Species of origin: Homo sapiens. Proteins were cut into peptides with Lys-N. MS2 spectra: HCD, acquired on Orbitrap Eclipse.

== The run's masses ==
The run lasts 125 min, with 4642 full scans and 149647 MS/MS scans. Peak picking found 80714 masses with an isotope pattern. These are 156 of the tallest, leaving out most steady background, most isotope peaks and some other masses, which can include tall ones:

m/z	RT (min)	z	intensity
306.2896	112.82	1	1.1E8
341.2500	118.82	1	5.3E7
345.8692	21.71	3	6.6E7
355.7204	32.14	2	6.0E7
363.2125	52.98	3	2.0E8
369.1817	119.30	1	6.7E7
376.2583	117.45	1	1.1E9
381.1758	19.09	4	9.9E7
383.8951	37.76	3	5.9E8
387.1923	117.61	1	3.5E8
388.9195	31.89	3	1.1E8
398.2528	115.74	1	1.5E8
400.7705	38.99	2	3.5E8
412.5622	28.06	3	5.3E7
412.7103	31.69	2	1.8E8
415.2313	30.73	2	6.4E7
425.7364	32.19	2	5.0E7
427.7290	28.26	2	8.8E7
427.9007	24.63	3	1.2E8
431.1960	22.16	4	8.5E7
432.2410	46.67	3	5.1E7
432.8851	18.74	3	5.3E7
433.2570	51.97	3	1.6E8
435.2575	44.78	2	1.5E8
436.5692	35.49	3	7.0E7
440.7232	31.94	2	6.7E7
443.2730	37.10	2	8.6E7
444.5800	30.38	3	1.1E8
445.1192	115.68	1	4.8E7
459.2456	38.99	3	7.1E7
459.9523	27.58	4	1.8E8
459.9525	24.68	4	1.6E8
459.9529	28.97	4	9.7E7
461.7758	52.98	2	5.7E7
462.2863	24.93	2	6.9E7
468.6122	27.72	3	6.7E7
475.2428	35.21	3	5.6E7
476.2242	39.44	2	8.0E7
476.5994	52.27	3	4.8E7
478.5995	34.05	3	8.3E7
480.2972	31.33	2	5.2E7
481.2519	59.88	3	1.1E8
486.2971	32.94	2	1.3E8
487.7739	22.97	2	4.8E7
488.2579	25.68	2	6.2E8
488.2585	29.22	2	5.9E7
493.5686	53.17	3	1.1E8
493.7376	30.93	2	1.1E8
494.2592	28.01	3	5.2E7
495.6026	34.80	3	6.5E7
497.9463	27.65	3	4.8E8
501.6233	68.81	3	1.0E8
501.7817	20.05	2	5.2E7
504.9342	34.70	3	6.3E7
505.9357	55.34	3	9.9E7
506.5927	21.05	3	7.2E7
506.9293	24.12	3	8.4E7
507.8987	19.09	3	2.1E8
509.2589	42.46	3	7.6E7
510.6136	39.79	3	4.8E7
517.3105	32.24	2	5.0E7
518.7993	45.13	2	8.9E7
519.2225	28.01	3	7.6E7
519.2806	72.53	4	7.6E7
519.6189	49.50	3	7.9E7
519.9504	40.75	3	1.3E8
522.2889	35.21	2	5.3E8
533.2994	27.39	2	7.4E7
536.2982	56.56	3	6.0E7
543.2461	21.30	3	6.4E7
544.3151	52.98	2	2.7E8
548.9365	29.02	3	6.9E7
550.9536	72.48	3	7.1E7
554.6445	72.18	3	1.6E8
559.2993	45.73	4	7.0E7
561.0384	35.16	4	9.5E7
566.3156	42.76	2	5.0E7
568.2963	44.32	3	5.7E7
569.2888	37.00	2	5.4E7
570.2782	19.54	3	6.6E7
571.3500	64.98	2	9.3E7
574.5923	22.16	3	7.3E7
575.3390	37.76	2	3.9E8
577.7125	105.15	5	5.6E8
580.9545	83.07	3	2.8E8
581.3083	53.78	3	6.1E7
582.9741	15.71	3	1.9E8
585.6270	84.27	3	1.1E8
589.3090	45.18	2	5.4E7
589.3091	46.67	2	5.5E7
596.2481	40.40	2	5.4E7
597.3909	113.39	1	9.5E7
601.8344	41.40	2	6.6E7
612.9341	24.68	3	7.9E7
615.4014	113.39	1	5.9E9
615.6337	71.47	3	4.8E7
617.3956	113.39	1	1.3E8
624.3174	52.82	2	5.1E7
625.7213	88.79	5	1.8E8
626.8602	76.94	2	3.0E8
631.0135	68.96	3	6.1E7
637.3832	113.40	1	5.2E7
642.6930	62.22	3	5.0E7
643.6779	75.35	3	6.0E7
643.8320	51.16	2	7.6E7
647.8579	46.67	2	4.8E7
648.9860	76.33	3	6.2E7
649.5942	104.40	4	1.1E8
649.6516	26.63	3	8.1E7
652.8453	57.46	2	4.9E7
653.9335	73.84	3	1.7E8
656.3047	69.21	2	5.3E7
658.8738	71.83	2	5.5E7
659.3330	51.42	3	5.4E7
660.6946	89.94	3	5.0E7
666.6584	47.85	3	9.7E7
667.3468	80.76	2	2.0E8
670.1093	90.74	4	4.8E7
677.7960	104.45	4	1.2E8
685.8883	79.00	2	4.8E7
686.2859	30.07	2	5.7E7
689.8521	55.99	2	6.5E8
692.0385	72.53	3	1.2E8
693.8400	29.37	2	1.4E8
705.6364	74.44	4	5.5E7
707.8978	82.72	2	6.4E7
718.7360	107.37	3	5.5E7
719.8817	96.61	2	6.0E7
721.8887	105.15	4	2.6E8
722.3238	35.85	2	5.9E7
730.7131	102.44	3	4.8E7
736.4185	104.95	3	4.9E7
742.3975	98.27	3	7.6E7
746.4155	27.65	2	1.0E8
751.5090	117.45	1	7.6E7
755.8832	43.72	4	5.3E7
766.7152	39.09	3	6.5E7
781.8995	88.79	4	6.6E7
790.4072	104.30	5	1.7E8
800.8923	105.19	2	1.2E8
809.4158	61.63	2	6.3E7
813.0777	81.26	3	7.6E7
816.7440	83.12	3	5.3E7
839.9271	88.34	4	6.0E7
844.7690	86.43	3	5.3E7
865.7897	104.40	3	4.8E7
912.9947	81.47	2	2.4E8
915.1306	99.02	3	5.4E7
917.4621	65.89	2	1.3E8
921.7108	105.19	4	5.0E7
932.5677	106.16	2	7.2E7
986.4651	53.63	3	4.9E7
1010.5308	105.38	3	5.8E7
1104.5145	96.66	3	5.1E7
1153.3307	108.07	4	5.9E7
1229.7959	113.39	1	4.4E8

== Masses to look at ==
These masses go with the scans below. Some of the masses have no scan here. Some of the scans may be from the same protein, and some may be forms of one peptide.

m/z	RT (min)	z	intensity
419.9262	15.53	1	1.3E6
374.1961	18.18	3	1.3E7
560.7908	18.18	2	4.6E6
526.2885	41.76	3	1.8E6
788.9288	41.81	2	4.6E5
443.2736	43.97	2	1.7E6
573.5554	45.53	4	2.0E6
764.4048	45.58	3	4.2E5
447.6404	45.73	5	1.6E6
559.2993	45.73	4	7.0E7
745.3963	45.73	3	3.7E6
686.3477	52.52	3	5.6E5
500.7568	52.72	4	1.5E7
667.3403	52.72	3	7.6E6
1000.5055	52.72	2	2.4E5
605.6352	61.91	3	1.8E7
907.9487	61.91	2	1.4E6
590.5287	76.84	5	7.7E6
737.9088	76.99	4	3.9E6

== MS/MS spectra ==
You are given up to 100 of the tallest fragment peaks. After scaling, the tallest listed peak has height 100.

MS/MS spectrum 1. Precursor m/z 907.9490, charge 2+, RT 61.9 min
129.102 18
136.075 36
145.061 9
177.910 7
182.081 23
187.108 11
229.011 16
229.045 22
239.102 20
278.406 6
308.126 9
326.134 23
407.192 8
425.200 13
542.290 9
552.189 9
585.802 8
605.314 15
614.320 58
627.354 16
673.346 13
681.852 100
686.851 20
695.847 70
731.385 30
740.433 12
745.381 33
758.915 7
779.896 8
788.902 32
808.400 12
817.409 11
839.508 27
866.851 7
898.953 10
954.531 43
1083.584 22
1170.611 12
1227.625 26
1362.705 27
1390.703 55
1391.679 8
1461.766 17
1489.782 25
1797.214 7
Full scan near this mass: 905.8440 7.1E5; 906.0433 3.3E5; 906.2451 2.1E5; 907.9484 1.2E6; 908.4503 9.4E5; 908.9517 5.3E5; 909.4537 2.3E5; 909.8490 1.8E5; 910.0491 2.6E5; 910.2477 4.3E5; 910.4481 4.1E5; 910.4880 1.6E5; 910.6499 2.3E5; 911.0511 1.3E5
Annotated peaks:
182.081 y1
239.102 y2
326.134 y3
425.200 y4
627.354 b6
740.433 b7
839.508 b8
954.531 b9
1083.584 b10
542.290 b10²⁺
1170.611 b11
585.802 b11²⁺
1227.625 b12
614.320 b12²⁺
1390.703 b13
695.847 b13²⁺
1489.782 b14
745.381 b14²⁺
788.902 b15²⁺
817.409 b16²⁺
308.126 y3-H2O
407.192 y4-H2O
605.314 b12-H2O²⁺
686.851 b13-H2O²⁺
779.896 b15-H2O²⁺
808.400 b16-H2O²⁺
1362.705 a13
1461.766 a14
898.953 prec-H2O²⁺
145.061 internal SG
187.108 internal VS
136.075 imm. Y
Possible identities: {"KAGRVDLVDESGYVSGY": 0.99}
Source protein: Tubulin polymerization-promoting protein (TPPP, O94811)

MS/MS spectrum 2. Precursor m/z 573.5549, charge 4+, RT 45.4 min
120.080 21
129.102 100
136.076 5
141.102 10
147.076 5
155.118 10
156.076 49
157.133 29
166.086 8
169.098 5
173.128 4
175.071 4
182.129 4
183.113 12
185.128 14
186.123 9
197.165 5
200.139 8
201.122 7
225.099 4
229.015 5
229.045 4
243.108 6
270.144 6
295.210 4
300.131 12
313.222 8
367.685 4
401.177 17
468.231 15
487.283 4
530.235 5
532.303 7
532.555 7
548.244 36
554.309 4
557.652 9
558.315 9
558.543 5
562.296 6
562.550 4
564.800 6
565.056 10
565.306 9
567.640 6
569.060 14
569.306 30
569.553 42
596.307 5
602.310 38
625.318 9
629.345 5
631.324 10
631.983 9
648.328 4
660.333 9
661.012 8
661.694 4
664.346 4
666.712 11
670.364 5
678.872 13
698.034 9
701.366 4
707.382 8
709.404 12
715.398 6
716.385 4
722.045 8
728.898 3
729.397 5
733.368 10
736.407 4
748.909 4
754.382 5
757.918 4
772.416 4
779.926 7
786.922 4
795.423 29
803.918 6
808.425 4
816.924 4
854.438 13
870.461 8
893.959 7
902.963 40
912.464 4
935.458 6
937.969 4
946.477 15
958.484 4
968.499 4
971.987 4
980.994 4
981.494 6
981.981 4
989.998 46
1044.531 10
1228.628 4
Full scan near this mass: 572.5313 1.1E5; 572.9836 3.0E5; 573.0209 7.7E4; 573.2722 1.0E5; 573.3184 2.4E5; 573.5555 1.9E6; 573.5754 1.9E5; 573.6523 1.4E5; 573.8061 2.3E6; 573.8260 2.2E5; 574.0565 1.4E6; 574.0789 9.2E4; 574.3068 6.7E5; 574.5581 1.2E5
Annotated peaks:
156.076 y1
243.108 y2
300.131 y3
401.177 y4
548.244 y5
733.368 y6
935.458 y8
468.231 y8²⁺
754.382 y13²⁺
803.918 y14²⁺
854.438 y15²⁺
902.963 y16²⁺
602.310 y16³⁺
946.477 y17²⁺
631.324 y17³⁺
989.998 y18²⁺
660.333 y18³⁺
698.034 y19³⁺
200.139 b2
313.222 b3
487.283 b5
678.872 b13²⁺
729.397 b14²⁺
779.926 b15²⁺
225.099 y2-H2O
530.235 y5-H2O
893.959 y16-H2O²⁺
937.969 y17-NH3²⁺
980.994 y18-H2O²⁺
981.494 y18-NH3²⁺
182.129 b2-H2O
183.113 b2-NH3
295.210 b3-H2O
670.364 b13-NH3²⁺
569.060 prec-H2O⁴⁺
569.306 prec-NH3⁴⁺
147.076 internal SS-CO
157.133 internal AI-CO
173.128 internal IS-CO
175.071 internal SS
185.128 internal AI
201.122 internal IS
120.080 imm. F
569.553 prec-NH3⁴⁺ 13C
Possible identities: {"KAISSPTVSRLTDTTK[Carbamidomethyl]FTGSH": 0.90}
Source protein: Tubulin polymerization-promoting protein (TPPP, O94811)

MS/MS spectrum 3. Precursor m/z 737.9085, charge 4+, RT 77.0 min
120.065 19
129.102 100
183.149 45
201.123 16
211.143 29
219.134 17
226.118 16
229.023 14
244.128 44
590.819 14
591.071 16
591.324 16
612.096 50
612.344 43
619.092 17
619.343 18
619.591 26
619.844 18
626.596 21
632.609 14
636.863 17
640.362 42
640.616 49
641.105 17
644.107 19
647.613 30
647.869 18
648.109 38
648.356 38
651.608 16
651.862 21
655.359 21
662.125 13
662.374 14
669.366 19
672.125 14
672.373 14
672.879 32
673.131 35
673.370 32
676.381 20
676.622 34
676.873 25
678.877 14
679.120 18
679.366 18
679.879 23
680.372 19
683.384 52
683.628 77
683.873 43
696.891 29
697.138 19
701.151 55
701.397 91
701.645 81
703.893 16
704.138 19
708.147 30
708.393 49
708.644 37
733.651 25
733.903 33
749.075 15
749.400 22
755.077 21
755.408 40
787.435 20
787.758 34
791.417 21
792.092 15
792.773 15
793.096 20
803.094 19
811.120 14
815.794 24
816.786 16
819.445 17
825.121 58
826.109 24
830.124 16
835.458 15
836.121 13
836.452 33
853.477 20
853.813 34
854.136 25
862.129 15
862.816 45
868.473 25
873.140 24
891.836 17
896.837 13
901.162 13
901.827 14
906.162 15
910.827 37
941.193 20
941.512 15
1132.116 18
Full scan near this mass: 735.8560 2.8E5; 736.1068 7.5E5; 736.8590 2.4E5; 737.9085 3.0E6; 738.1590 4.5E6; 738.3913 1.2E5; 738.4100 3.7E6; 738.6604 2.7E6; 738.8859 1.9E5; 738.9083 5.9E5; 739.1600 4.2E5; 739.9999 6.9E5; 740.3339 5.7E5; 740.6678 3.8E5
Annotated peaks:
120.065 y1
219.134 y2
244.128 b2
1132.116 b20²⁺
755.077 b20³⁺
787.435 b21³⁺
825.121 b22³⁺
862.816 b23³⁺
891.836 b24³⁺
910.827 b25³⁺
201.123 y2-H2O
226.118 b2-H2O
733.651 prec-NH3⁴⁺
733.903 prec-NH3⁴⁺ 13C
755.408 b20³⁺ 13C
Possible identities: {"KDKSSEEAVREVHRLIEGKAPIISGVT": 0.90}
Source protein: Tubulin polymerization-promoting protein (TPPP, O94811)

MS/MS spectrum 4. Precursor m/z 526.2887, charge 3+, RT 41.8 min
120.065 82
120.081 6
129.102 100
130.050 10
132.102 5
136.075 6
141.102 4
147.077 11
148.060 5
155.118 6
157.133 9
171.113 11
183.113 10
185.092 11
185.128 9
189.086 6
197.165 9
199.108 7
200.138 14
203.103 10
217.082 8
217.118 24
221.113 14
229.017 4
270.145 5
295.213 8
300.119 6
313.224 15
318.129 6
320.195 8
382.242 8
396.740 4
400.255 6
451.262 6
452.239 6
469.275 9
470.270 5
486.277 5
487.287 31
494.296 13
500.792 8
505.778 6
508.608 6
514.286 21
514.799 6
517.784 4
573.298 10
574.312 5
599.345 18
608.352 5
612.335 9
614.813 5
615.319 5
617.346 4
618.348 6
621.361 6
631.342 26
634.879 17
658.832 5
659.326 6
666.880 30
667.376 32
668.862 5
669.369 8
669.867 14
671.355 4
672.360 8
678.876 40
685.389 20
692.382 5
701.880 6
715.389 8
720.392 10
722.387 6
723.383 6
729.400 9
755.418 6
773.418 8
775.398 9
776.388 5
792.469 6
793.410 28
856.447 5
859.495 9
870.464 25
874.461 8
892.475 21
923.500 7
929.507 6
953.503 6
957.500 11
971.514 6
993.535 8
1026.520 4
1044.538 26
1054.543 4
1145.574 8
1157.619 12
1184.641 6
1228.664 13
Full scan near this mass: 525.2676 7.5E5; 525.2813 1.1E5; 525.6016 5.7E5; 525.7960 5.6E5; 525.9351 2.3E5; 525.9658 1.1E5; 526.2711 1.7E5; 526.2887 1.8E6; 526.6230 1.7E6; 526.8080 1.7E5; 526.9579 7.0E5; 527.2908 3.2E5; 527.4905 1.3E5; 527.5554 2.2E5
Against scan 2, this peptide measures about 714.35 Da lighter. Recurring here: scan 2's b2, b3, b5, b13²⁺ and b14²⁺. Moved by the same mass: scan 2's y8 to 221.113 (y2 here).
Annotated peaks:
120.065 y1
221.113 y2
793.410 y7
892.475 y8
200.138 b2
313.224 b3
400.255 b4
487.287 b5
685.389 b7
621.361 b12²⁺
678.876 b13²⁺
729.400 b14²⁺
203.103 y2-H2O
318.129 y3-H2O
775.398 y7-H2O
874.461 y8-H2O
183.113 b2-NH3
295.213 b3-H2O
382.242 b4-H2O
469.275 b5-H2O
667.376 b7-H2O
505.778 b10-NH3²⁺
669.867 b13-H2O²⁺
720.392 b14-H2O²⁺
Possible identities: {"KAISSPTVSRLTDTT": 0.99}
Source protein: Tubulin polymerization-promoting protein (TPPP, O94811)

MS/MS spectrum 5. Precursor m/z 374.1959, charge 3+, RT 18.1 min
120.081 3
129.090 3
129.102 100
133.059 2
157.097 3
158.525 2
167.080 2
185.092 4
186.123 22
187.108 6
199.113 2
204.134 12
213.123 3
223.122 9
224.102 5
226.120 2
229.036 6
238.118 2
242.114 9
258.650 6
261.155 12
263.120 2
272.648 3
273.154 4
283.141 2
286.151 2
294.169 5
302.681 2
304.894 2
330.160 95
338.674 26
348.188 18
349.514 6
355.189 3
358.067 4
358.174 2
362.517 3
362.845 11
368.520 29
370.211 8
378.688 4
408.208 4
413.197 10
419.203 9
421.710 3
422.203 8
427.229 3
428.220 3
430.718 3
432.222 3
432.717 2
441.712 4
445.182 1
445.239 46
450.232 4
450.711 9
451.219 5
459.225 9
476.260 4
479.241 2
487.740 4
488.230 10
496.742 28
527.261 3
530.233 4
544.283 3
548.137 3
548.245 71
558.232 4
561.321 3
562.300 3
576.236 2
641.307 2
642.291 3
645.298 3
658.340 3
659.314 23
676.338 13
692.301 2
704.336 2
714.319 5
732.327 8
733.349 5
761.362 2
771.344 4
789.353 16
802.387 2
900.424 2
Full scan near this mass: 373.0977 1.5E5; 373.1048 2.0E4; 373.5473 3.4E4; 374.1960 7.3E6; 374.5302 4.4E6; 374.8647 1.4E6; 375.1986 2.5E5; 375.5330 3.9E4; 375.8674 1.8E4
Annotated peaks:
204.134 y2
261.155 y3
348.188 y4
445.239 y5
223.122 y5²⁺
432.222 y8²⁺
496.742 y9²⁺
561.321 b4
676.338 b5
338.674 b5²⁺
430.718 b7²⁺
459.225 b8²⁺
186.123 y2-H2O
187.108 y2-NH3
427.229 y5-H2O
428.220 y5-NH3
487.740 y9-H2O²⁺
488.230 y9-NH3²⁺
199.113 b3-NH3²⁺
544.283 b4-NH3
272.648 b4-NH3²⁺
658.340 b5-H2O
659.314 b5-NH3
330.160 b5-NH3²⁺
378.688 b6-NH3²⁺
421.710 b7-H2O²⁺
422.203 b7-NH3²⁺
900.424 b8-NH3
450.711 b8-NH3²⁺
368.520 prec-NH3³⁺
157.097 internal PS-CO
167.080 internal PS-H2O
185.092 internal PS
224.102 internal PSG-H2O
242.114 internal PSG
273.154 internal SGK
286.151 internal ER
370.211 internal PSGK
419.203 internal RFD
548.245 internal ERFD
120.081 imm. F
Possible identities: {"KERFDPSGKG": 0.99}
Source protein: Tubulin polymerization-promoting protein (TPPP, O94811)

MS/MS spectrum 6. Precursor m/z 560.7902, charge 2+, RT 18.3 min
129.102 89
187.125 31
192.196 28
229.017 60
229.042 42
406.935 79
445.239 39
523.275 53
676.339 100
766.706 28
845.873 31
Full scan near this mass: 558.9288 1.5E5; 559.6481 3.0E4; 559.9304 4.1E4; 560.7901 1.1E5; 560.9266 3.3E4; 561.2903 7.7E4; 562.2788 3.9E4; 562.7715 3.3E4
Annotated peaks:
445.239 y5
676.339 b5
523.275 b9²⁺
Possible identities: {"KERFDPSGKG": 0.60}
Source protein: Tubulin polymerization-promoting protein (TPPP, O94811), if the peptide is right

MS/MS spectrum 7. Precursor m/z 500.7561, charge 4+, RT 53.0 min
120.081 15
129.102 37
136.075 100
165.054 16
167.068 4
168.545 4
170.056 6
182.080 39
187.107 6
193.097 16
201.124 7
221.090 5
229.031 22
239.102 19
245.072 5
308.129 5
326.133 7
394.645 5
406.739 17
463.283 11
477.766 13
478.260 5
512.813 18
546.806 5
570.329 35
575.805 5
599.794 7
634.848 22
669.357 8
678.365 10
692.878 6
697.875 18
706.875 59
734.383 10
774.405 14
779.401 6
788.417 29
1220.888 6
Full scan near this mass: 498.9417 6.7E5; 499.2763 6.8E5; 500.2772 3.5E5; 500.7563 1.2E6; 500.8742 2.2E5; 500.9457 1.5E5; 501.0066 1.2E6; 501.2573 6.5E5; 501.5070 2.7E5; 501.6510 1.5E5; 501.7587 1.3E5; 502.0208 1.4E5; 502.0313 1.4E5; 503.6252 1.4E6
Relative to scan 1, this peptide measures about 185.11 Da heavier. Shared peaks include scan 1's y1, y2 and y3. Moved by the same mass, divided by the ion's charge: scan 1's b10²⁺ to 634.848 (b12²⁺ here), b11²⁺ to 678.365 (b13²⁺ here), b12²⁺ to 706.875 (b14²⁺ here).
Annotated peaks:
182.080 y1
239.102 y2
326.133 y3
406.739 b8²⁺
463.283 b9²⁺
512.813 b10²⁺
570.329 b11²⁺
634.848 b12²⁺
678.365 b13²⁺
706.875 b14²⁺
221.090 y2-H2O
669.357 b13-H2O²⁺
697.875 b14-H2O²⁺
779.401 b15-H2O²⁺
187.107 internal VS
136.075 imm. Y
Possible identities: {"KGKAGRVDLVDESGYVSGY": 0.99}
Source protein: Tubulin polymerization-promoting protein (TPPP, O94811)

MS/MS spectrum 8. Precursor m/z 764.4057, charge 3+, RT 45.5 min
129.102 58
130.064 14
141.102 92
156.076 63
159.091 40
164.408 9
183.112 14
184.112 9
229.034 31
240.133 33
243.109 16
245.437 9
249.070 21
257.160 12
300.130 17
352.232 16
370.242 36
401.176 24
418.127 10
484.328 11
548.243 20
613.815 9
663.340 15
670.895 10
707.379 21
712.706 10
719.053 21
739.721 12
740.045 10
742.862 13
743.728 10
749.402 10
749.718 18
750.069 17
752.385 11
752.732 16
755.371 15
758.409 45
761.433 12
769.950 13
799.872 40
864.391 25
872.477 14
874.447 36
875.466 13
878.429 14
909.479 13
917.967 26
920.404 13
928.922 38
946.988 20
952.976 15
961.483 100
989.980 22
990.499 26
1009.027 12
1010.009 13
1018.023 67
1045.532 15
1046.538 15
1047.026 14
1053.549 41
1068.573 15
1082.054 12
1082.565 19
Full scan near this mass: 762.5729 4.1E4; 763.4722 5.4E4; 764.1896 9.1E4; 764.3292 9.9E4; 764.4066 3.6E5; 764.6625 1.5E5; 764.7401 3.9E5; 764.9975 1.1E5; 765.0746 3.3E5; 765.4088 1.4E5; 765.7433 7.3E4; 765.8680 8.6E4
Annotated peaks:
156.076 y1
243.109 y2
300.130 y3
401.176 y4
548.243 y5
878.429 y8
874.447 y16²⁺
917.967 y17²⁺
961.483 y18²⁺
1018.023 y19²⁺
1053.549 y20²⁺
257.160 b2
370.242 b3
707.379 b13²⁺
872.477 b16²⁺
1068.573 b20²⁺
952.976 y18-NH3²⁺
1009.027 y19-H2O²⁺
240.133 b2-NH3
352.232 b3-H2O
749.402 b14-NH3²⁺
758.409 prec-H2O³⁺
Possible identities: {"[Carbamidomethyl]-KAISSPTVSRLTDTTKFTGSH": 0.20, "K[Carbamidomethyl]AISSPTVSRLTDTTKFTGSH": 0.15}
Source protein: Tubulin polymerization-promoting protein (TPPP, O94811), if the peptide is right

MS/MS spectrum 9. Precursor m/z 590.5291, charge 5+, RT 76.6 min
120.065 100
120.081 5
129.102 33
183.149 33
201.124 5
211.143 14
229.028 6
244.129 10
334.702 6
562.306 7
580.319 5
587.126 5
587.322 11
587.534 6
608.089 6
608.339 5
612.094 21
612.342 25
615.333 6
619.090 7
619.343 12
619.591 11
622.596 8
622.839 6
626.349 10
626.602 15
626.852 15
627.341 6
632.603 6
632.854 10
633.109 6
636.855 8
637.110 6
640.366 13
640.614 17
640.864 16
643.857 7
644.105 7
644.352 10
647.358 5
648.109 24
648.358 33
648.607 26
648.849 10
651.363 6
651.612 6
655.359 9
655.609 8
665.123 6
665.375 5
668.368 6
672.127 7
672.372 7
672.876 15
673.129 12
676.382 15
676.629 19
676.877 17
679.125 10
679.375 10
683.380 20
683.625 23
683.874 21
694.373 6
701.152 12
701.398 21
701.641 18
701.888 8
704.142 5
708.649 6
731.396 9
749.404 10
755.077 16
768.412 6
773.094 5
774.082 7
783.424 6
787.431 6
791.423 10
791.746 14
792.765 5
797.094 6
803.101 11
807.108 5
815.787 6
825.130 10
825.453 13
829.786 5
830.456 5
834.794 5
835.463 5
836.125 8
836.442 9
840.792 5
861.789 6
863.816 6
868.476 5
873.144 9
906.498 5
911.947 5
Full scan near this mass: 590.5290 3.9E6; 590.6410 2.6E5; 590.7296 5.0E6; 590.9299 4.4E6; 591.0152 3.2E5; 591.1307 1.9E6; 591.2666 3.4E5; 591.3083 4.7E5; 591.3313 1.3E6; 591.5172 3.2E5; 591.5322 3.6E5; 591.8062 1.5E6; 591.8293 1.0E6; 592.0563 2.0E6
The same neutral mass as scan 3, at another charge and at about the same time. Recurring here: scan 3's b2, b20³⁺, b21³⁺, b22³⁺ and y1.
Annotated peaks:
120.065 y1
244.129 b2
731.396 b19³⁺
755.077 b20³⁺
787.431 b21³⁺
825.130 b22³⁺
201.124 y2-H2O
587.126 prec-NH3⁵⁺
587.322 prec-NH3⁵⁺ 13C
Possible identities: {"KDKSSEEAVREVHRLIEGKAPIISGVT": 0.60}
Source protein: Tubulin polymerization-promoting protein (TPPP, O94811), if the peptide is right

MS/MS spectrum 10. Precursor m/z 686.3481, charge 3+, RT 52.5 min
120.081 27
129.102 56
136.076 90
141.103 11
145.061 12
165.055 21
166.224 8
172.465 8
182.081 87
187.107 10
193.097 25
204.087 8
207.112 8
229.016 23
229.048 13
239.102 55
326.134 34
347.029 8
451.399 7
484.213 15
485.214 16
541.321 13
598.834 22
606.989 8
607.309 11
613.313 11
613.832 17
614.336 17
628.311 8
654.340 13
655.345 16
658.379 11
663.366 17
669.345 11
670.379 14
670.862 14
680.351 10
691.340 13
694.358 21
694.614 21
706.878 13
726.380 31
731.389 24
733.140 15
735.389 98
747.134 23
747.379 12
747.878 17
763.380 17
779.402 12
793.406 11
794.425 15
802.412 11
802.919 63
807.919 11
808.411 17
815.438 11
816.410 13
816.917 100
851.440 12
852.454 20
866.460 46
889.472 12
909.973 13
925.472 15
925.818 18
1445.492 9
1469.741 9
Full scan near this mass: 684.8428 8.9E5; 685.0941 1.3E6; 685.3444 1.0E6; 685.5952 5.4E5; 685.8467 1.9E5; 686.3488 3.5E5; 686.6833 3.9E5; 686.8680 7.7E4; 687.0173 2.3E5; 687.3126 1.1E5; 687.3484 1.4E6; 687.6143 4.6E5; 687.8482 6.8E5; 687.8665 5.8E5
Annotated peaks:
182.081 y1
239.102 y2
326.134 y3
541.321 b11²⁺
598.834 b12²⁺
663.366 b13²⁺
706.878 b14²⁺
735.389 b15²⁺
816.917 b16²⁺
866.460 b17²⁺
909.973 b18²⁺
852.454 b9-NH3
726.380 b15-H2O²⁺
807.919 b16-H2O²⁺
808.411 b16-NH3²⁺
680.351 prec-H2O³⁺
145.061 internal SG
187.107 internal VS
136.076 imm. Y
Possible identities: {"GKGKAGRVDLVDESGYVSGY": 0.35, "KGKAGRVD[Carbamidomethyl]LVDESGYVSGY": 0.20, "KGK[Carbamidomethyl]AGRVDLVDESGYVSGY": 0.20}

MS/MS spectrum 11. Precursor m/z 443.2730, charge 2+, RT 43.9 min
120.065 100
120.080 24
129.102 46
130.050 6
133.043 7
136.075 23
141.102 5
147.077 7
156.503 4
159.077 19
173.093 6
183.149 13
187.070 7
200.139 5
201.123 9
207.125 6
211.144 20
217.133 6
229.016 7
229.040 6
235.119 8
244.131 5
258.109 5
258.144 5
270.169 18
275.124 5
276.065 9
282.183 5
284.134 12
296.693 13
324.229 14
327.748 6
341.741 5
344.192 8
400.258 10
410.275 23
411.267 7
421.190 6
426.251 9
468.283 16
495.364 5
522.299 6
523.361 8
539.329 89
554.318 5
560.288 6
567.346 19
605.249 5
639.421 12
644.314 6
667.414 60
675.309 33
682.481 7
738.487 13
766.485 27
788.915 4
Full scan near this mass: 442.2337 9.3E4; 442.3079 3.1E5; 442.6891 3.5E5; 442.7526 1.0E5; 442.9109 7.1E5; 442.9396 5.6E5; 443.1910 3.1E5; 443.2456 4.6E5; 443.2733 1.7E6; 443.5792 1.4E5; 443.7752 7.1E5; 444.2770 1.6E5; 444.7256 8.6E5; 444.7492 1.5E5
Annotated peaks:
120.065 y1
200.139 b2
410.275 b4
523.361 b5
667.414 b7
766.485 b8
201.123 y2-H2O
258.144 y3-H2O
296.693 b6-H2O²⁺
495.364 a5
639.421 a7
738.487 a8
244.131 internal SGV
282.183 internal API
324.229 internal PII
468.283 internal PIISG
567.346 internal PIISGV
Possible identities: {"KAPIISGVT": 0.99}
Source protein: Tubulin polymerization-promoting protein (TPPP, O94811)
Further peaks fit a co-eluting peptide: KTAVC[Carbamidomethyl]DIPPRGL (3+, m/z 442.91): b4 400.258, y5 539.329, b5 560.288, b6 675.309

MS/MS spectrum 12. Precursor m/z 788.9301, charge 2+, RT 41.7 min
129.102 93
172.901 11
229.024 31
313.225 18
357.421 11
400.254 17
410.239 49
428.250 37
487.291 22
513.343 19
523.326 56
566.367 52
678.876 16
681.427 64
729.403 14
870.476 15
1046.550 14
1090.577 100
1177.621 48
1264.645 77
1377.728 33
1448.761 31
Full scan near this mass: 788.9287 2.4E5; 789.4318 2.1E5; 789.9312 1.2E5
The same neutral mass as scan 4, at another charge and at about the same time. Recurring here: that scan's b3, b4, b5, b13²⁺ and b14²⁺.
Annotated peaks:
1090.577 y10
1177.621 y11
1264.645 y12
1377.728 y13
1448.761 y14
313.225 b3
400.254 b4
487.291 b5
678.876 b13²⁺
729.403 b14²⁺
Possible identities: {"KAISSPTVSRLTDTT": 0.99}
Source protein: Tubulin polymerization-promoting protein (TPPP, O94811)

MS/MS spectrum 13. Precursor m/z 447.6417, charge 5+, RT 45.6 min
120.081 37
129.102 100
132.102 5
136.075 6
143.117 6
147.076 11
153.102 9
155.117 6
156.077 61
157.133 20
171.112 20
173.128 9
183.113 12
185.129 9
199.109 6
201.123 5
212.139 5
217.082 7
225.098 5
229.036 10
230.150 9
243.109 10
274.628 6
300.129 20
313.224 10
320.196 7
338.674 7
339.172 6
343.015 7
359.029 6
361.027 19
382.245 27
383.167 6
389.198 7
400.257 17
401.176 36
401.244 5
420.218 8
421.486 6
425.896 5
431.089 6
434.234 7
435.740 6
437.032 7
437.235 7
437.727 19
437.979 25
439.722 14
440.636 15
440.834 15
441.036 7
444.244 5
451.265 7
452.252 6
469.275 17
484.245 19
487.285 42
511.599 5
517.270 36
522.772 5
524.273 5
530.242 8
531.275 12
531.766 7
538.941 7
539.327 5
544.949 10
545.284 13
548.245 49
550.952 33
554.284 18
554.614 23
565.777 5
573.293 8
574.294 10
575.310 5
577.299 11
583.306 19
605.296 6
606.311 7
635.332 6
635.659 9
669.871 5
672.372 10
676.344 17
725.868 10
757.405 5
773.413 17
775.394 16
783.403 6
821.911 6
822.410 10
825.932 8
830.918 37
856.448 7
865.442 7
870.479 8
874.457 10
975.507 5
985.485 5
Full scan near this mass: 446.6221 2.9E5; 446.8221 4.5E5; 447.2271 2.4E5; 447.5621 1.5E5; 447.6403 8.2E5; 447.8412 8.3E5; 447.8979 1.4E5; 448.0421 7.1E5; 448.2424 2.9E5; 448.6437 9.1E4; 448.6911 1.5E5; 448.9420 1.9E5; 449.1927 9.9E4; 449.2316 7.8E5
Compared with scan 2, this peptide measures about 57.02 Da lighter. Shared peaks include that scan's b3, b5, y1, y2, y3, y4 and y5. Moved by the same mass, divided by the ion's charge: that scan's y6 to 676.344, y8²⁺ to 439.722, y13²⁺ to 725.868, y14²⁺ to 775.394, y15²⁺ to 825.932.
Annotated peaks:
156.077 y1
243.109 y2
300.129 y3
401.176 y4
548.245 y5
274.628 y5²⁺
676.344 y6
338.674 y6²⁺
389.198 y7²⁺
439.722 y8²⁺
725.868 y13²⁺
484.245 y13³⁺
775.394 y14²⁺
517.270 y14³⁺
825.932 y15²⁺
550.952 y15³⁺
874.457 y16²⁺
583.306 y16³⁺
313.224 b3
400.257 b4
487.285 b5
225.098 y2-H2O
383.167 y4-H2O
530.242 y5-H2O
865.442 y16-H2O²⁺
183.113 b2-NH3
382.245 b4-H2O
469.275 b5-H2O
669.871 b13-H2O²⁺
444.244 prec-NH3⁵⁺
157.133 internal AI-CO
171.112 internal PT-CO
173.128 internal IS-CO
185.129 internal AI
199.109 internal PT
201.123 internal IS
212.139 internal TK-H2O
217.082 internal TD
230.150 internal TK
120.081 imm. F
Possible identities: {"KAISSPTVSRLTDTTKFTGSH": 0.99}
Source protein: Tubulin polymerization-promoting protein (TPPP, O94811)

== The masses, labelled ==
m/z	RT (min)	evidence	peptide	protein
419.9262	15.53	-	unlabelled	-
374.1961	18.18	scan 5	KERFDPSGKG	TPPP
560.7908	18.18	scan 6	KERFDPSGKG (uncertain)	TPPP, if the peptide is right
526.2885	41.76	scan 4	KAISSPTVSRLTDTT	TPPP
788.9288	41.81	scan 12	KAISSPTVSRLTDTT	TPPP
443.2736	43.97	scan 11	KAPIISGVT	TPPP
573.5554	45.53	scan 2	KAISSPTVSRLTDTTK[Carbamidomethyl]FTGSH	TPPP
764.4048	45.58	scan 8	[Carbamidomethyl]-KAISSPTVSRLTDTTKFTGSH (only a guess)	TPPP, if the peptide is right
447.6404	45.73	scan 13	KAISSPTVSRLTDTTKFTGSH	TPPP
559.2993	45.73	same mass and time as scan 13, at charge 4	KAISSPTVSRLTDTTKFTGSH	TPPP
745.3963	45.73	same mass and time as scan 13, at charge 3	KAISSPTVSRLTDTTKFTGSH	TPPP
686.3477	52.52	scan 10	GKGKAGRVDLVDESGYVSGY (only a guess)	-
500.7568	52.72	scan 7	KGKAGRVDLVDESGYVSGY	TPPP
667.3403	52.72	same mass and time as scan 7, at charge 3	KGKAGRVDLVDESGYVSGY	TPPP
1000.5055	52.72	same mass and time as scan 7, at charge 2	KGKAGRVDLVDESGYVSGY	TPPP
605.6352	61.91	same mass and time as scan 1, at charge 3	KAGRVDLVDESGYVSGY	TPPP
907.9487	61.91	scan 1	KAGRVDLVDESGYVSGY	TPPP
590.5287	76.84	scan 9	KDKSSEEAVREVHRLIEGKAPIISGVT (uncertain)	TPPP, if the peptide is right
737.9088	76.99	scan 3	KDKSSEEAVREVHRLIEGKAPIISGVT	TPPP

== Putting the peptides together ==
- Scans 1, 2, 3, 4, 5, 7, 11, 12 and 13: 7 peptides of Tubulin polymerization-promoting protein (TPPP, O94811). These scans cover residues 129-205 of its 219 residues. Scans 6, 8 and 9 may belong here too.